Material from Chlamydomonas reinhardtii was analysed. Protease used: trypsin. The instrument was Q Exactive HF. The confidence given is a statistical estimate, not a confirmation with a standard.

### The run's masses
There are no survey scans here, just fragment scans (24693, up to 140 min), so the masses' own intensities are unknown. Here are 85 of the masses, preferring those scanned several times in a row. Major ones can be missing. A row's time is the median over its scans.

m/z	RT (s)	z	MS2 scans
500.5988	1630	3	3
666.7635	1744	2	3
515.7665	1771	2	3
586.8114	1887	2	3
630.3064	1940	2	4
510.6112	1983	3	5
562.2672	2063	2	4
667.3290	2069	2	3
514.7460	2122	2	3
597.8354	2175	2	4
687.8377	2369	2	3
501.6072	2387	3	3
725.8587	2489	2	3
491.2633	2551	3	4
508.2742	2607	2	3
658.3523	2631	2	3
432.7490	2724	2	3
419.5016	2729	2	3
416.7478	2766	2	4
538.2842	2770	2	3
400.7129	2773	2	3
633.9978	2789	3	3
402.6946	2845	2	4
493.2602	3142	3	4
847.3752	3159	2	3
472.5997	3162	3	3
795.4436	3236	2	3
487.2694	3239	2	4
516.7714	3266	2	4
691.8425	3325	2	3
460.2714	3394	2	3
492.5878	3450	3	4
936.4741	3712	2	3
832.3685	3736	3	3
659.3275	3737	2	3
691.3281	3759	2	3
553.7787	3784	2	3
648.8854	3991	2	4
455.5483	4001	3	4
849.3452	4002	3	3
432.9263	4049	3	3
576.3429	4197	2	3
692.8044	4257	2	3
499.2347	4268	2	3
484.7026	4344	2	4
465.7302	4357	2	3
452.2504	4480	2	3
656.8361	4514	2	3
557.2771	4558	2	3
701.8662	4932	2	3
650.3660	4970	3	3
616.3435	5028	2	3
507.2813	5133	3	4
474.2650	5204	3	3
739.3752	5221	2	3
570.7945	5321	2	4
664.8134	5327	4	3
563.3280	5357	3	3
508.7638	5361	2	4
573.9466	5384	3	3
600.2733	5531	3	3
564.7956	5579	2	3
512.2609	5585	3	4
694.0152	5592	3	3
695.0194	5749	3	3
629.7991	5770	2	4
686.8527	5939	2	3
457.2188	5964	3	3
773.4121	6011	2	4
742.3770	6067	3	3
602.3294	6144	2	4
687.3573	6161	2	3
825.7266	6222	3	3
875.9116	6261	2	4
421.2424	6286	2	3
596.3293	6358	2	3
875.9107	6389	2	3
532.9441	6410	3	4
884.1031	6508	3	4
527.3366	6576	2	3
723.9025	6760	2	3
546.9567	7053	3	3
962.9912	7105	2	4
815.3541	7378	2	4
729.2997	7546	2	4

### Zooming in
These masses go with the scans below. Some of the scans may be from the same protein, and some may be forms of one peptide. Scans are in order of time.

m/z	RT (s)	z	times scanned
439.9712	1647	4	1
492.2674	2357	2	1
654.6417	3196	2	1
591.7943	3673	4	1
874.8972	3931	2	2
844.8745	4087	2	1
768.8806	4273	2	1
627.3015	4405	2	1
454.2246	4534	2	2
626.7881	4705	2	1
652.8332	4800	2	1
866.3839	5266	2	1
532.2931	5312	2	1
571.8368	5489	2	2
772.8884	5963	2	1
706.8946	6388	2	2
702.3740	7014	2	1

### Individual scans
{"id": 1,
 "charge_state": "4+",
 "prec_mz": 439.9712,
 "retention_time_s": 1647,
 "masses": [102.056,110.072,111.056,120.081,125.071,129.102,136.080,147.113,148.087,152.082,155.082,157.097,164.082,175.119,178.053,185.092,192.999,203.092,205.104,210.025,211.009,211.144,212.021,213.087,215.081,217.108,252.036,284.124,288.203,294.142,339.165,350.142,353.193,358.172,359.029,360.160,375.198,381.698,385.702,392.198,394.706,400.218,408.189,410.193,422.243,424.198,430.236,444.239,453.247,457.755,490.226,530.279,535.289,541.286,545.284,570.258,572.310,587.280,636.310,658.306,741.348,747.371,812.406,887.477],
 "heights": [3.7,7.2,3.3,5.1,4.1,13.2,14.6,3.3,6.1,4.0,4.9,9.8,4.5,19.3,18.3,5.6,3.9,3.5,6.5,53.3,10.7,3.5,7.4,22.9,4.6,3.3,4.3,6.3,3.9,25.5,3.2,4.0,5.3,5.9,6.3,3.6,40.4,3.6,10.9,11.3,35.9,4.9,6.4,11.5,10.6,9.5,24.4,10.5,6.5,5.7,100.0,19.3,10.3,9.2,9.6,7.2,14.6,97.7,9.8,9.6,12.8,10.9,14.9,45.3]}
Peak annotations:
* 175.119 = y1
* 375.198 = y3
* 490.226 = y4
* 587.280 = y5
* 294.142 = y5^2+
* 658.306 = y6
* 353.193 = b3
* 394.706 = b8^2+
* 887.477 = b9
* 444.239 = b9^2+
* 358.172 = y3-NH3
* 570.258 = y5-NH3
* 125.071 = b2-NH3^2+
* 530.279 = b5-NH3
* 385.702 = b8-H2O^2+
* 155.082 = internal GP
* 157.097 = internal SP-CO
* 185.092 = internal SP
* 213.087 = internal PD
* 284.124 = internal PDA
* 339.165 = internal PPSG
* 535.289 = internal PPSGPV
* 102.056 = imm. E
* 110.072 = imm. H
Best match: KHSPPSGPVPDAPDAER (secure)
From: Terpene cyclase/mutase family member (CHLRE_01g011100v5, A0A2K3E5J2)

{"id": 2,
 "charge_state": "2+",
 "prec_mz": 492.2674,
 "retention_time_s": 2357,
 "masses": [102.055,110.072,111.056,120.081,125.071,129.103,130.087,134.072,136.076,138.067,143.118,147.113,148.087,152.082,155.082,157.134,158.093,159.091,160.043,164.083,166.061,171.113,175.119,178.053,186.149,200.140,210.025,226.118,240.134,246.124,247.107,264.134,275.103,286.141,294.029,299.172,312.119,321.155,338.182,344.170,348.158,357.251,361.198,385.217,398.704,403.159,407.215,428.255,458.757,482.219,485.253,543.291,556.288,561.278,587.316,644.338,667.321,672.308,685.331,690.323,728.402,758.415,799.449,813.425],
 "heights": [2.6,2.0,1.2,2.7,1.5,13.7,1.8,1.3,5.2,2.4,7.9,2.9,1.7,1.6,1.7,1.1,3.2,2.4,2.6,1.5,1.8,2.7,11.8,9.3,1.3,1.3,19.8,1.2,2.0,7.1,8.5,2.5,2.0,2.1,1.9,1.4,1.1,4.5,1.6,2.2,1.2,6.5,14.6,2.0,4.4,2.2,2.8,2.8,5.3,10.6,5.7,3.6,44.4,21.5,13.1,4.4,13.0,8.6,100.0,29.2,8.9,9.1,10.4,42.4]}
Peak annotations:
* 175.119 = y1
* 338.182 = y2
* 485.253 = y3
* 556.288 = y4
* 685.331 = y5
* 813.425 = y6
* 407.215 = y6^2+
* 171.113 = b2
* 428.255 = b4
* 158.093 = y1-NH3
* 321.155 = y2-NH3
* 667.321 = y5-H2O
* 398.704 = y6-NH3^2+
* 143.118 = a2
* 348.158 = internal EAF
* 102.055 = imm. E
* 120.081 = imm. F
* 136.076 = imm. Y
Best match: GLKEAFYR (secure)
From: Translocon Sec61/SecY plug domain-containing protein (CHLRE_03g171350v5, A8IEL6)

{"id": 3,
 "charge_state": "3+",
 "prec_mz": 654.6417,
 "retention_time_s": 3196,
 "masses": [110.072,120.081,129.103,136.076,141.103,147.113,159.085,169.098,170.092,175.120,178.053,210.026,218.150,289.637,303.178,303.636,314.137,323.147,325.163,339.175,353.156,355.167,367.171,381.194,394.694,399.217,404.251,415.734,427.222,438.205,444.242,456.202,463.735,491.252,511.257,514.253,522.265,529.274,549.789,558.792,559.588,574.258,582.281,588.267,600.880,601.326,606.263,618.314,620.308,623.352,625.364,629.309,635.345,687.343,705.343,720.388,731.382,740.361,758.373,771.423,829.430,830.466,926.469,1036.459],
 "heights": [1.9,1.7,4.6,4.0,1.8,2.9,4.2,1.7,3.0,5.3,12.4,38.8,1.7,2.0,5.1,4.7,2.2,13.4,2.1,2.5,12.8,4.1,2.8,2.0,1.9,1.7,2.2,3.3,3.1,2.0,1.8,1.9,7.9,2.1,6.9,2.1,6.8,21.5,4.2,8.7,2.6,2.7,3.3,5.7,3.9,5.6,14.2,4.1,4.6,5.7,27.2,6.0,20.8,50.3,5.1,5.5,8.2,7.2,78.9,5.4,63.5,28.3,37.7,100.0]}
Peak annotations:
* 175.120 = y1
* 303.178 = y2
* 529.274 = y4
* 687.343 = y6
* 829.430 = y8
* 926.469 = y9
* 463.735 = y9^2+
* 629.309 = b5
* 758.373 = b6
* 1036.459 = b8
* 511.257 = y4-H2O
* 325.163 = b3-NH3
* 740.361 = b6-H2O
* 601.326 = a5
* 141.103 = internal PA-CO
* 169.098 = internal PA
* 136.076 = imm. Y
Best match: GRQTWEYDPAAGTPEQR (secure)
From: Terpene cyclase/mutase family member (CHLRE_01g011100v5, A0A2K3E5J2)

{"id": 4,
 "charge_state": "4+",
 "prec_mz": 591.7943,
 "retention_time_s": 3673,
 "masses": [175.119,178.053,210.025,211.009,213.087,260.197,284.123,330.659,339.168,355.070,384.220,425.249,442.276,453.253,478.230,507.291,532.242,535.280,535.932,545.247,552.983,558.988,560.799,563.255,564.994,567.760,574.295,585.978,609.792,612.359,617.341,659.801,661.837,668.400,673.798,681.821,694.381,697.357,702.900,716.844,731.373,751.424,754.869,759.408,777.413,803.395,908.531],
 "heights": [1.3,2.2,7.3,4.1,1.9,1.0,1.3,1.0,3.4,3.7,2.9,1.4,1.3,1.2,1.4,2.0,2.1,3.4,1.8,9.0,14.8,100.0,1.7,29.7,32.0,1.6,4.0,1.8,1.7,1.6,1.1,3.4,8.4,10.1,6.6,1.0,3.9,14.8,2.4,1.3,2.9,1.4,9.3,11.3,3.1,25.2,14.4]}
Peak annotations:
* 260.197 = y2
* 661.837 = y11^2+
* 697.357 = y12^2+
* 754.869 = y13^2+
* 803.395 = y14^2+
* 535.932 = y14^3+
* 563.255 = b6
* 330.659 = b7^2+
* 545.247 = b6-H2O
* 284.123 = internal PDA
* 339.168 = internal PPSG
Best match: HSPPSGPVPDAPDAERVEEHLK (probable)
From: Terpene cyclase/mutase family member (CHLRE_01g011100v5, A0A2K3E5J2)

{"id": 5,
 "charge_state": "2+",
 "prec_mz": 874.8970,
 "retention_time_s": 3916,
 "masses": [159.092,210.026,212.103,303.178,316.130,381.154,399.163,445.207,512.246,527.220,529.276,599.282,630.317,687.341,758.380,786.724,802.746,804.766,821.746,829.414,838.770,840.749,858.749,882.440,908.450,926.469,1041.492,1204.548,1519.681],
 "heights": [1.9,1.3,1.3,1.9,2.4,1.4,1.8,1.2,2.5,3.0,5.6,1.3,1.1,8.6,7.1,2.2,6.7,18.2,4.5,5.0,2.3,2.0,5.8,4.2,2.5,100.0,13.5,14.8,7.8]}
Against scan 3, the neutral mass is about 213.12 Da lighter. The peaks in common include scan 3's y2, y4, y6, y8 and y9.
Peak annotations:
* 303.178 = y2
* 529.276 = y4
* 630.317 = y5
* 687.341 = y6
* 758.380 = y7
* 829.414 = y8
* 926.469 = y9
* 1041.492 = y10
* 1204.548 = y11
* 1519.681 = y13
* 512.246 = y4-NH3
* 908.450 = y9-H2O
* 212.103 = b2-H2O
* 399.163 = b3-NH3
* 527.220 = b4-H2O
* 316.130 = internal WE
* 159.092 = imm. W
Best match: QTWEYDPAAGTPEQR (secure)
From: Terpene cyclase/mutase family member (CHLRE_01g011100v5, A0A2K3E5J2)

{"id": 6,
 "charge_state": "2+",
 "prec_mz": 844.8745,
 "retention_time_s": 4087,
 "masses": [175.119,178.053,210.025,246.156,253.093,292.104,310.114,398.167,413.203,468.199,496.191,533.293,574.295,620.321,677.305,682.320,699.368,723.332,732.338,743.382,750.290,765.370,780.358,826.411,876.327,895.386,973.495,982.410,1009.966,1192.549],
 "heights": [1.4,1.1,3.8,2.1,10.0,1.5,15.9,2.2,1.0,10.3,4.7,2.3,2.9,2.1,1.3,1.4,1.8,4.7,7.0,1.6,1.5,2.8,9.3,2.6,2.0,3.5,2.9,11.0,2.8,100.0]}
Peak annotations:
* 533.293 = y5
* 620.321 = y6
* 780.358 = y7
* 895.386 = y8
* 982.410 = y9
* 1192.549 = y11
* 253.093 = b2
* 310.114 = b3
* 496.191 = b4
* 292.104 = b3-H2O
* 468.199 = a4
* 413.203 = internal PISD
Best match: DHGWPISDC[Carbamidomethyl]SSEGLK as its M+1 isotope (secure)
From: Terpene cyclase/mutase family member (CHLRE_01g011100v5, A0A2K3E5J2)

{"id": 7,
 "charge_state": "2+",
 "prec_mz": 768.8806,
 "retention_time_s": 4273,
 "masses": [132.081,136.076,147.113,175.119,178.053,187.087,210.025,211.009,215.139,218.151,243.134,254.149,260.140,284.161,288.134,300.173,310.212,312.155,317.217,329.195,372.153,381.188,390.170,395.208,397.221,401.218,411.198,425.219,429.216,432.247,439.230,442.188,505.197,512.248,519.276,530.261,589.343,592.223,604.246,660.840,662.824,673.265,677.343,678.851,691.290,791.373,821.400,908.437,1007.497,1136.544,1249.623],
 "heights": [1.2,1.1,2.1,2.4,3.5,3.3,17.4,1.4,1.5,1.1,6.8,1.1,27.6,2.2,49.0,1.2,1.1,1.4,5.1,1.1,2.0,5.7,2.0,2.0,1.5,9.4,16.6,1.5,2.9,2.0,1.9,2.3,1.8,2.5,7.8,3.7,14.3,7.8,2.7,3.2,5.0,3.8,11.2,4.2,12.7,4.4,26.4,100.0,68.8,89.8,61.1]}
Peak annotations:
* 147.113 = y1
* 218.151 = y2
* 317.217 = y3
* 432.247 = y4
* 519.276 = y5
* 677.343 = y7
* 821.400 = y9
* 411.198 = y9^2+
* 908.437 = y10
* 1007.497 = y11
* 1136.544 = y12
* 1249.623 = y13
* 288.134 = b2
* 401.218 = b3
* 530.261 = b4
* 512.248 = b4-H2O
* 260.140 = a2
* 215.139 = internal IE-CO
* 243.134 = internal IE
* 429.216 = internal WIE
Best match: TWIEVSGSSASDVAK (secure)
From: Translocon Sec61/SecY plug domain-containing protein (CHLRE_03g171350v5, A8IEL6)

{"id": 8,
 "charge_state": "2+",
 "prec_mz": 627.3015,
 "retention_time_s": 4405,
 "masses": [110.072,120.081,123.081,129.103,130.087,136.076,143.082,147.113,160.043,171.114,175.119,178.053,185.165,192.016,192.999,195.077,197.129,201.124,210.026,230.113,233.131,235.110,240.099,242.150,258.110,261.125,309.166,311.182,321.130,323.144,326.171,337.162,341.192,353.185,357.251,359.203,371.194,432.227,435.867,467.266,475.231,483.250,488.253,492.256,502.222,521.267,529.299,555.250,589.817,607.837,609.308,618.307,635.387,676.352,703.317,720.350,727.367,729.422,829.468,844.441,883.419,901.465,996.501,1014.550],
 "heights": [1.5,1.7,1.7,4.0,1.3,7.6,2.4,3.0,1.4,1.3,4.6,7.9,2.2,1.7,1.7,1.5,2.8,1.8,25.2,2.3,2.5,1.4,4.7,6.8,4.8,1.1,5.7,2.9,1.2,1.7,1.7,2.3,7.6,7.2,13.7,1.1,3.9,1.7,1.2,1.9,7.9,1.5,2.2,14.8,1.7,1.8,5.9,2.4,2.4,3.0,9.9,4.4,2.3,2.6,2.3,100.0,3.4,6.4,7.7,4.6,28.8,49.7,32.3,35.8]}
Peak annotations:
* 175.119 = y1
* 492.256 = y4
* 720.350 = y6
* 883.419 = y7
* 996.501 = y8
* 258.110 = b2
* 371.194 = b3
* 475.231 = y4-NH3
* 240.099 = b2-H2O
* 353.185 = b3-H2O
* 230.113 = a2
* 233.131 = internal YP-CO
* 261.125 = internal YP
* 136.076 = imm. Y
Best match: QELYPMPYGR (secure)
From: Terpene cyclase/mutase family member (CHLRE_01g011100v5, A0A2K3E5J2)

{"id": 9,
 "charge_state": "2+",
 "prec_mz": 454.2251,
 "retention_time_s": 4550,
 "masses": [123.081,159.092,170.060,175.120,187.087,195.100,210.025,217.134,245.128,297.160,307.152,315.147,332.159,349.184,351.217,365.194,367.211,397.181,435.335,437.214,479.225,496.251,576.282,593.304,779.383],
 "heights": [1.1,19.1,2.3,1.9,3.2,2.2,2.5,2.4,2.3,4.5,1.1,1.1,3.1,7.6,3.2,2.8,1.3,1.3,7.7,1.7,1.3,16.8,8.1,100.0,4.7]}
Peak annotations:
* 175.120 = y1
* 349.184 = y3
* 496.251 = y4
* 593.304 = y5
* 297.160 = y5^2+
* 779.383 = y6
* 315.147 = b3
* 245.128 = y2-NH3
* 332.159 = y3-NH3
* 479.225 = y4-NH3
* 576.282 = y5-NH3
* 159.092 = imm. W
Best match: GAWPFSSR (secure)
From: Terpene cyclase/mutase family member (CHLRE_01g011100v5, A0A2K3E5J2)

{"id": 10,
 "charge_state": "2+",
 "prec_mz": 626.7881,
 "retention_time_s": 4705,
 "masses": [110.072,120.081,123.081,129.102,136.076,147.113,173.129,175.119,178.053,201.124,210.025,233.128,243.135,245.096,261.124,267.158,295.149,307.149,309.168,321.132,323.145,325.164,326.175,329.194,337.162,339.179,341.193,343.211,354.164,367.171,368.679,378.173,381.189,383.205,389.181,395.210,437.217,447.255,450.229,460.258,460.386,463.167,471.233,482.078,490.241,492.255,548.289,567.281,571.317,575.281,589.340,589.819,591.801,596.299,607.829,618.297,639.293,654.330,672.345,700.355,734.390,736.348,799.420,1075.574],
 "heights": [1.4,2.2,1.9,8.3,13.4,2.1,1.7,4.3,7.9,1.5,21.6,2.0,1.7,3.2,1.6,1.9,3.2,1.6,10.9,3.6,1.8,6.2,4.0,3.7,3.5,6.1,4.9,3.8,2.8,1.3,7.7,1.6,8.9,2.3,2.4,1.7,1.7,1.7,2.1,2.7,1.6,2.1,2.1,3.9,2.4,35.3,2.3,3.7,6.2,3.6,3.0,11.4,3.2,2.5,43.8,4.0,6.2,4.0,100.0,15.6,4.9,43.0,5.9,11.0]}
Peak annotations:
* 175.119 = y1
* 395.210 = y3
* 492.255 = y4
* 639.293 = y5
* 736.348 = y6
* 368.679 = y6^2+
* 354.164 = b3
* 378.173 = y3-NH3
* 672.345 = y6-CH4SO
* 326.175 = a3
* 136.076 = imm. Y
Best match: [Gln->pyro-Glu]-QELYPM[Oxidation]PYGR (secure)
From: Terpene cyclase/mutase family member (CHLRE_01g011100v5, A0A2K3E5J2)

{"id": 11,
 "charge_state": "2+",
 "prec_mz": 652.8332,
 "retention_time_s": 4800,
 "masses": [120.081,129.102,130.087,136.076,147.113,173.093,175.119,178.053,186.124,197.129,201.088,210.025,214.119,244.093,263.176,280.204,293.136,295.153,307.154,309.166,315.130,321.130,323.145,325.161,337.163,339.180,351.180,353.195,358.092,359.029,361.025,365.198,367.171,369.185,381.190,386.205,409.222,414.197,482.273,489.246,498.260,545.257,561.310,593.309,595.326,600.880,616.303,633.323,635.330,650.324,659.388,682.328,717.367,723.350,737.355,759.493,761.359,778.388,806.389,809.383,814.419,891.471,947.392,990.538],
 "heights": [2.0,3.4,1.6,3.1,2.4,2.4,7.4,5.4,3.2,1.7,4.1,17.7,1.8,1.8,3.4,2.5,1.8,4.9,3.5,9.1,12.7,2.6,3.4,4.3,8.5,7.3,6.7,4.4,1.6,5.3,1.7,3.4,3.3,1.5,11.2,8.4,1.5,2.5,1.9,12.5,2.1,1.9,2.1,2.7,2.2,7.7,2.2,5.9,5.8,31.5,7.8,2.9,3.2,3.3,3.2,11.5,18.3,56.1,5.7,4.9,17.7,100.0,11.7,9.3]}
Peak annotations:
* 175.119 = y1
* 593.309 = y4
* 650.324 = y5
* 778.388 = y6
* 891.471 = y7
* 990.538 = y8
* 201.088 = b2
* 315.130 = b3
* 414.197 = b4
* 489.246 = y3-NH3
* 761.359 = y6-NH3
* 173.093 = a2
* 386.205 = a4
* 186.124 = internal NV-CO
* 214.119 = internal NV
* 244.093 = internal EN
Best match: AENVLQGSW[Dioxidation]LR (probable)
From: Terpene cyclase/mutase family member (CHLRE_01g011100v5, A0A2K3E5J2)

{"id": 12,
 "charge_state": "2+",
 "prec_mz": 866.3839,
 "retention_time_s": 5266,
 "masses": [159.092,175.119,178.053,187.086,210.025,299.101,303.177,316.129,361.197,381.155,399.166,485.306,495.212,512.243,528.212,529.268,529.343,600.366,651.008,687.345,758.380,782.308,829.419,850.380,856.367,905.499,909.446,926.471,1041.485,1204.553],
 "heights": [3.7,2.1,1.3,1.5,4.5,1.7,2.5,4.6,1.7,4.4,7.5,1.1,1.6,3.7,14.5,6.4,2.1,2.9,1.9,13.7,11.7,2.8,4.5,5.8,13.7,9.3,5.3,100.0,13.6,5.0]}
Compared with scan 5, this peptide measures about 17.03 Da lighter. Recurring here: scan 5's y2, y4, y6, y7, y8, y9, y10 and y11.
Peak annotations:
* 175.119 = y1
* 303.177 = y2
* 529.268 = y4
* 687.345 = y6
* 758.380 = y7
* 829.419 = y8
* 926.471 = y9
* 1041.485 = y10
* 1204.553 = y11
* 399.166 = b3
* 528.212 = b4
* 512.243 = y4-NH3
* 909.446 = y9-NH3
* 381.155 = b3-H2O
* 316.129 = internal WE
* 159.092 = imm. W
Best match: [Gln->pyro-Glu]-QTWEYDPAAGTPEQR (secure)
From: Terpene cyclase/mutase family member (CHLRE_01g011100v5, A0A2K3E5J2)

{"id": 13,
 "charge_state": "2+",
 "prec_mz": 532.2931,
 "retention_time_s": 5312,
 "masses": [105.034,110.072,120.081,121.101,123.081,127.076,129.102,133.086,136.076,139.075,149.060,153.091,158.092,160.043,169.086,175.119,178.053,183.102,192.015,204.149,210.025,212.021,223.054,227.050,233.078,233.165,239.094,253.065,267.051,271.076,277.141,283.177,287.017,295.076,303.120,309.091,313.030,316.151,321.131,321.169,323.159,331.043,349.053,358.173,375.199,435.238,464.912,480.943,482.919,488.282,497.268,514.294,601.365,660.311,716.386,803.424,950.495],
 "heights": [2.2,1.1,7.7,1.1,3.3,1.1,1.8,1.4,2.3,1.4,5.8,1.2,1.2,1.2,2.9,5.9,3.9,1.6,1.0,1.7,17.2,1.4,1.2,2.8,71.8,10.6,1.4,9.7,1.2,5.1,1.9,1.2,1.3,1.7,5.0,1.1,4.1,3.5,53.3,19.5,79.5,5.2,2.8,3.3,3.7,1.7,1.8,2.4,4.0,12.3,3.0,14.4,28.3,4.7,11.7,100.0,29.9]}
Peak annotations:
* 175.119 = y1
* 375.199 = y3
* 488.282 = y4
* 601.365 = y5
* 716.386 = y6
* 803.424 = y7
* 950.495 = y8
* 158.092 = y1-NH3
* 358.173 = y3-NH3
* 233.165 = a2
* 316.151 = internal SDI
* 120.081 = imm. F
Best match: LFSDIIAER (secure)
From: Complex III subunit 9 (CHLRE_11g468950v5, A8JC51)

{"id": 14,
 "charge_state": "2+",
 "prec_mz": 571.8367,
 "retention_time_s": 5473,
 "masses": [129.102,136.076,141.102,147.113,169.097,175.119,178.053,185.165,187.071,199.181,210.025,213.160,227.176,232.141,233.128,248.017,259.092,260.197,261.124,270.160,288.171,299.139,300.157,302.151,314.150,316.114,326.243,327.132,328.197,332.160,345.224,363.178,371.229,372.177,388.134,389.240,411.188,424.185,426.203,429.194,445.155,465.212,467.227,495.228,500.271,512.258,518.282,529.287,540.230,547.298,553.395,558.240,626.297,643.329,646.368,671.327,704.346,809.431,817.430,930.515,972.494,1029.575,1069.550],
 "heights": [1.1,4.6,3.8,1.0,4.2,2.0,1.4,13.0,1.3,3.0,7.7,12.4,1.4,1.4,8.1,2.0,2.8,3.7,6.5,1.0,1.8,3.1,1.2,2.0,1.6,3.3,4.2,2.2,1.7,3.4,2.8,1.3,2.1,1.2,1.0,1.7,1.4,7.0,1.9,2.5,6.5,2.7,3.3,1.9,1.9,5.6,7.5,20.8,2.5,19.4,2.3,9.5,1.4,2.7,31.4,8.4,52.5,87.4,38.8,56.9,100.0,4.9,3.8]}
Peak annotations:
* 147.113 = y1
* 260.197 = y2
* 389.240 = y3
* 518.282 = y4
* 704.346 = y6
* 817.430 = y7
* 930.515 = y8
* 1029.575 = y9
* 213.160 = b2
* 326.243 = b3
* 129.102 = y1-H2O
* 371.229 = y3-H2O
* 500.271 = y4-H2O
* 185.165 = a2
* 300.157 = internal LGE
* 316.114 = internal GEE
* 372.177 = internal EEI
* 388.134 = internal EEE
* 429.194 = internal LGEE
* 445.155 = internal GEEE
Best match: LVLLGEEEIK (secure)
From: Terpene cyclase/mutase family member (CHLRE_01g011100v5, A0A2K3E5J2)

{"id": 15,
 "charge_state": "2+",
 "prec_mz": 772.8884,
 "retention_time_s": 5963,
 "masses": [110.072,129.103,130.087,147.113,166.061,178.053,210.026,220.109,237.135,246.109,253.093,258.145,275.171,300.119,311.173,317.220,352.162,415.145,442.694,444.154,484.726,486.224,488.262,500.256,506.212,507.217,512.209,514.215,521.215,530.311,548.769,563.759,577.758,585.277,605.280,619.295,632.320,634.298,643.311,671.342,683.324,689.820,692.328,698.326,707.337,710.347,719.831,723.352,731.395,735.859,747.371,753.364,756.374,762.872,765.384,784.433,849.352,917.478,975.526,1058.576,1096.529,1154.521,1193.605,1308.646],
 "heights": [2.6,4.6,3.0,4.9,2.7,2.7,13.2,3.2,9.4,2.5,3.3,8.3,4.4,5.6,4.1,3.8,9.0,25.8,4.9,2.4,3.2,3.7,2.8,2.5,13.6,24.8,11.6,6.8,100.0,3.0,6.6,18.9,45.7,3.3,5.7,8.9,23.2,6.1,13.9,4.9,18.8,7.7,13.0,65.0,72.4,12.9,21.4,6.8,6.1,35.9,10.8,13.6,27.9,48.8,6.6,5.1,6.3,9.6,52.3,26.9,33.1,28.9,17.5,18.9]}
Peak annotations:
* 147.113 = y1
* 317.220 = y3
* 632.320 = y6
* 731.395 = y7
* 917.478 = y8
* 1193.605 = y10
* 1308.646 = y11
* 723.352 = y12^2+
* 237.135 = b2
* 352.162 = b3
* 129.103 = y1-H2O
* 130.087 = y1-NH3
* 634.298 = b11-H2O^2+
* 110.072 = imm. H
Best match: VHDYLWVAEDGLK (probable)
From: Terpene cyclase/mutase family member (CHLRE_01g011100v5, A0A2K3E5J2)

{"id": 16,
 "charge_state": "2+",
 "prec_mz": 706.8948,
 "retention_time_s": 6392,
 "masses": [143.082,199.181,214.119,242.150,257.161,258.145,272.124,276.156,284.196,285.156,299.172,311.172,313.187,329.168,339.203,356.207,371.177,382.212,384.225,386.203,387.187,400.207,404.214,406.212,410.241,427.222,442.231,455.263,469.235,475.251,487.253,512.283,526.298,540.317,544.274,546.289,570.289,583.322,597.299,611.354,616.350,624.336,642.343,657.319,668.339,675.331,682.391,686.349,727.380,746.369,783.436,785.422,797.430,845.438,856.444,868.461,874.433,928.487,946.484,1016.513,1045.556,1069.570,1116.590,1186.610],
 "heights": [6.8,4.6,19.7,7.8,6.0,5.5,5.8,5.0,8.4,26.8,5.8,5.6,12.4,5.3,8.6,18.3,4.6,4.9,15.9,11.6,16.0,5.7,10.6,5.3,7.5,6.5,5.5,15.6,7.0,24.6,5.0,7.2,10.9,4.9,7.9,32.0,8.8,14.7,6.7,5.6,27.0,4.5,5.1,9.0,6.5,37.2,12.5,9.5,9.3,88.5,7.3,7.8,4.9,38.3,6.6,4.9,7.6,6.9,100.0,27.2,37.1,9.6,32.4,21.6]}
Peak annotations:
* 406.212 = y3
* 616.350 = y5
* 874.433 = y7
* 1016.513 = y9
* 1186.610 = y11
* 284.196 = b3
* 797.430 = b8
* 727.380 = y6-H2O
* 199.181 = a2
Best match: LLGLAAEEPLC[Carbamidomethyl]VK (probable)
From: Terpene cyclase/mutase family member (CHLRE_01g011100v5, A0A2K3E5J2)

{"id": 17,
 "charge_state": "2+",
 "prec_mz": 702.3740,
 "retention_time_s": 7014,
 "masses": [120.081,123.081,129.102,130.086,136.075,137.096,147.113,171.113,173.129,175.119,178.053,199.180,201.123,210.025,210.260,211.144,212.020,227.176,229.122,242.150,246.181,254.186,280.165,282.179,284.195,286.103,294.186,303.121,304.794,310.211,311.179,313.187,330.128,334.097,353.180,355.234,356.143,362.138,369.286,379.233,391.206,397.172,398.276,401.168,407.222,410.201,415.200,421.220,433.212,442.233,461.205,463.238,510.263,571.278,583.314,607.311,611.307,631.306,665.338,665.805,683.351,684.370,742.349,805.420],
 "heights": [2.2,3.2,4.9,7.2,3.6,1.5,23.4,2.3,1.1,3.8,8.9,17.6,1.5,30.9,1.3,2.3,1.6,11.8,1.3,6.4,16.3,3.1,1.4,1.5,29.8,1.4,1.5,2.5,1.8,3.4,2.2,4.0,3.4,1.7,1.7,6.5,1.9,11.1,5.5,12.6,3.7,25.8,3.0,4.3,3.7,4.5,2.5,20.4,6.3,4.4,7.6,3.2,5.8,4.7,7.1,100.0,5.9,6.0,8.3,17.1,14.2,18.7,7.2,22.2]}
Against scan 16, the neutral mass is about 9.04 Da lighter. Shared peaks include scan 16's b3. Shifted by that mass: scan 16's y3 to 397.172, y5 to 607.311.
Peak annotations:
* 147.113 = y1
* 246.181 = y2
* 397.172 = y3
* 510.263 = y4
* 607.311 = y5
* 227.176 = b2
* 284.195 = b3
* 129.102 = y1-H2O
* 130.086 = y1-NH3
* 199.180 = a2
* 171.113 = internal LG
* 211.144 = internal PL
* 242.150 = internal GLA
* 313.187 = internal GLAA
* 330.128 = internal AEE
* 355.234 = internal LGLA
* 356.143 = internal EEP
* 362.138 = internal PLC[Trioxidation]
* 401.168 = internal AAEE
* 461.205 = internal PLC[Trioxidation]V
Best match: LLGLAAEEPLC[Trioxidation]VK (probable)
From: Terpene cyclase/mutase family member (CHLRE_01g011100v5, A0A2K3E5J2)

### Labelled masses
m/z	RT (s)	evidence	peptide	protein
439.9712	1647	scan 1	KHSPPSGPVPDAPDAER	Terpene cyclase/mutase family member (A0A2K3E5J2)
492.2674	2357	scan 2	GLKEAFYR	Translocon Sec61/SecY plug domain-containing protein (A8IEL6)
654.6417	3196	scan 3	GRQTWEYDPAAGTPEQR	Terpene cyclase/mutase family member (A0A2K3E5J2)
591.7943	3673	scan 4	HSPPSGPVPDAPDAERVEEHLK	Terpene cyclase/mutase family member (A0A2K3E5J2)
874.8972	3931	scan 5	QTWEYDPAAGTPEQR	Terpene cyclase/mutase family member (A0A2K3E5J2)
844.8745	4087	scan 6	DHGWPISDC[Carbamidomethyl]SSEGLK as its M+1 isotope	Terpene cyclase/mutase family member (A0A2K3E5J2)
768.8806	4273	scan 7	TWIEVSGSSASDVAK	Translocon Sec61/SecY plug domain-containing protein (A8IEL6)
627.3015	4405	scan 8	QELYPMPYGR	Terpene cyclase/mutase family member (A0A2K3E5J2)
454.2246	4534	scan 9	GAWPFSSR	Terpene cyclase/mutase family member (A0A2K3E5J2)
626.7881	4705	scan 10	[Gln->pyro-Glu]-QELYPM[Oxidation]PYGR	Terpene cyclase/mutase family member (A0A2K3E5J2)
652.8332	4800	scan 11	AENVLQGSW[Dioxidation]LR	Terpene cyclase/mutase family member (A0A2K3E5J2)
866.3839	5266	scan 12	[Gln->pyro-Glu]-QTWEYDPAAGTPEQR	Terpene cyclase/mutase family member (A0A2K3E5J2)
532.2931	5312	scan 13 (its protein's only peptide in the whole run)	LFSDIIAER	Complex III subunit 9 (A8JC51) (rests on one peptide)
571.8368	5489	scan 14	LVLLGEEEIK	Terpene cyclase/mutase family member (A0A2K3E5J2)
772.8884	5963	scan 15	VHDYLWVAEDGLK	Terpene cyclase/mutase family member (A0A2K3E5J2)
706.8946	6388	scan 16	LLGLAAEEPLC[Carbamidomethyl]VK	Terpene cyclase/mutase family member (A0A2K3E5J2)
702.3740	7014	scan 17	LLGLAAEEPLC[Trioxidation]VK	Terpene cyclase/mutase family member (A0A2K3E5J2)

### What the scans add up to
- Scans 1, 3, 4, 5, 6, 8, 9, 10, 11, 12, 14, 15, 16 and 17: 11 peptides of Terpene cyclase/mutase family member (CHLRE_01g011100v5, A0A2K3E5J2). These scans cover residues 23-39, 76-98, 186-198, 289-298, 331-341, 393-405, 467-489 and 762-771 of its 774 residues.
- Scans 2 and 7: 2 peptides of Translocon Sec61/SecY plug domain-containing protein (CHLRE_03g171350v5, A8IEL6). These scans cover residues 231-238 and 379-393 of its 476 residues.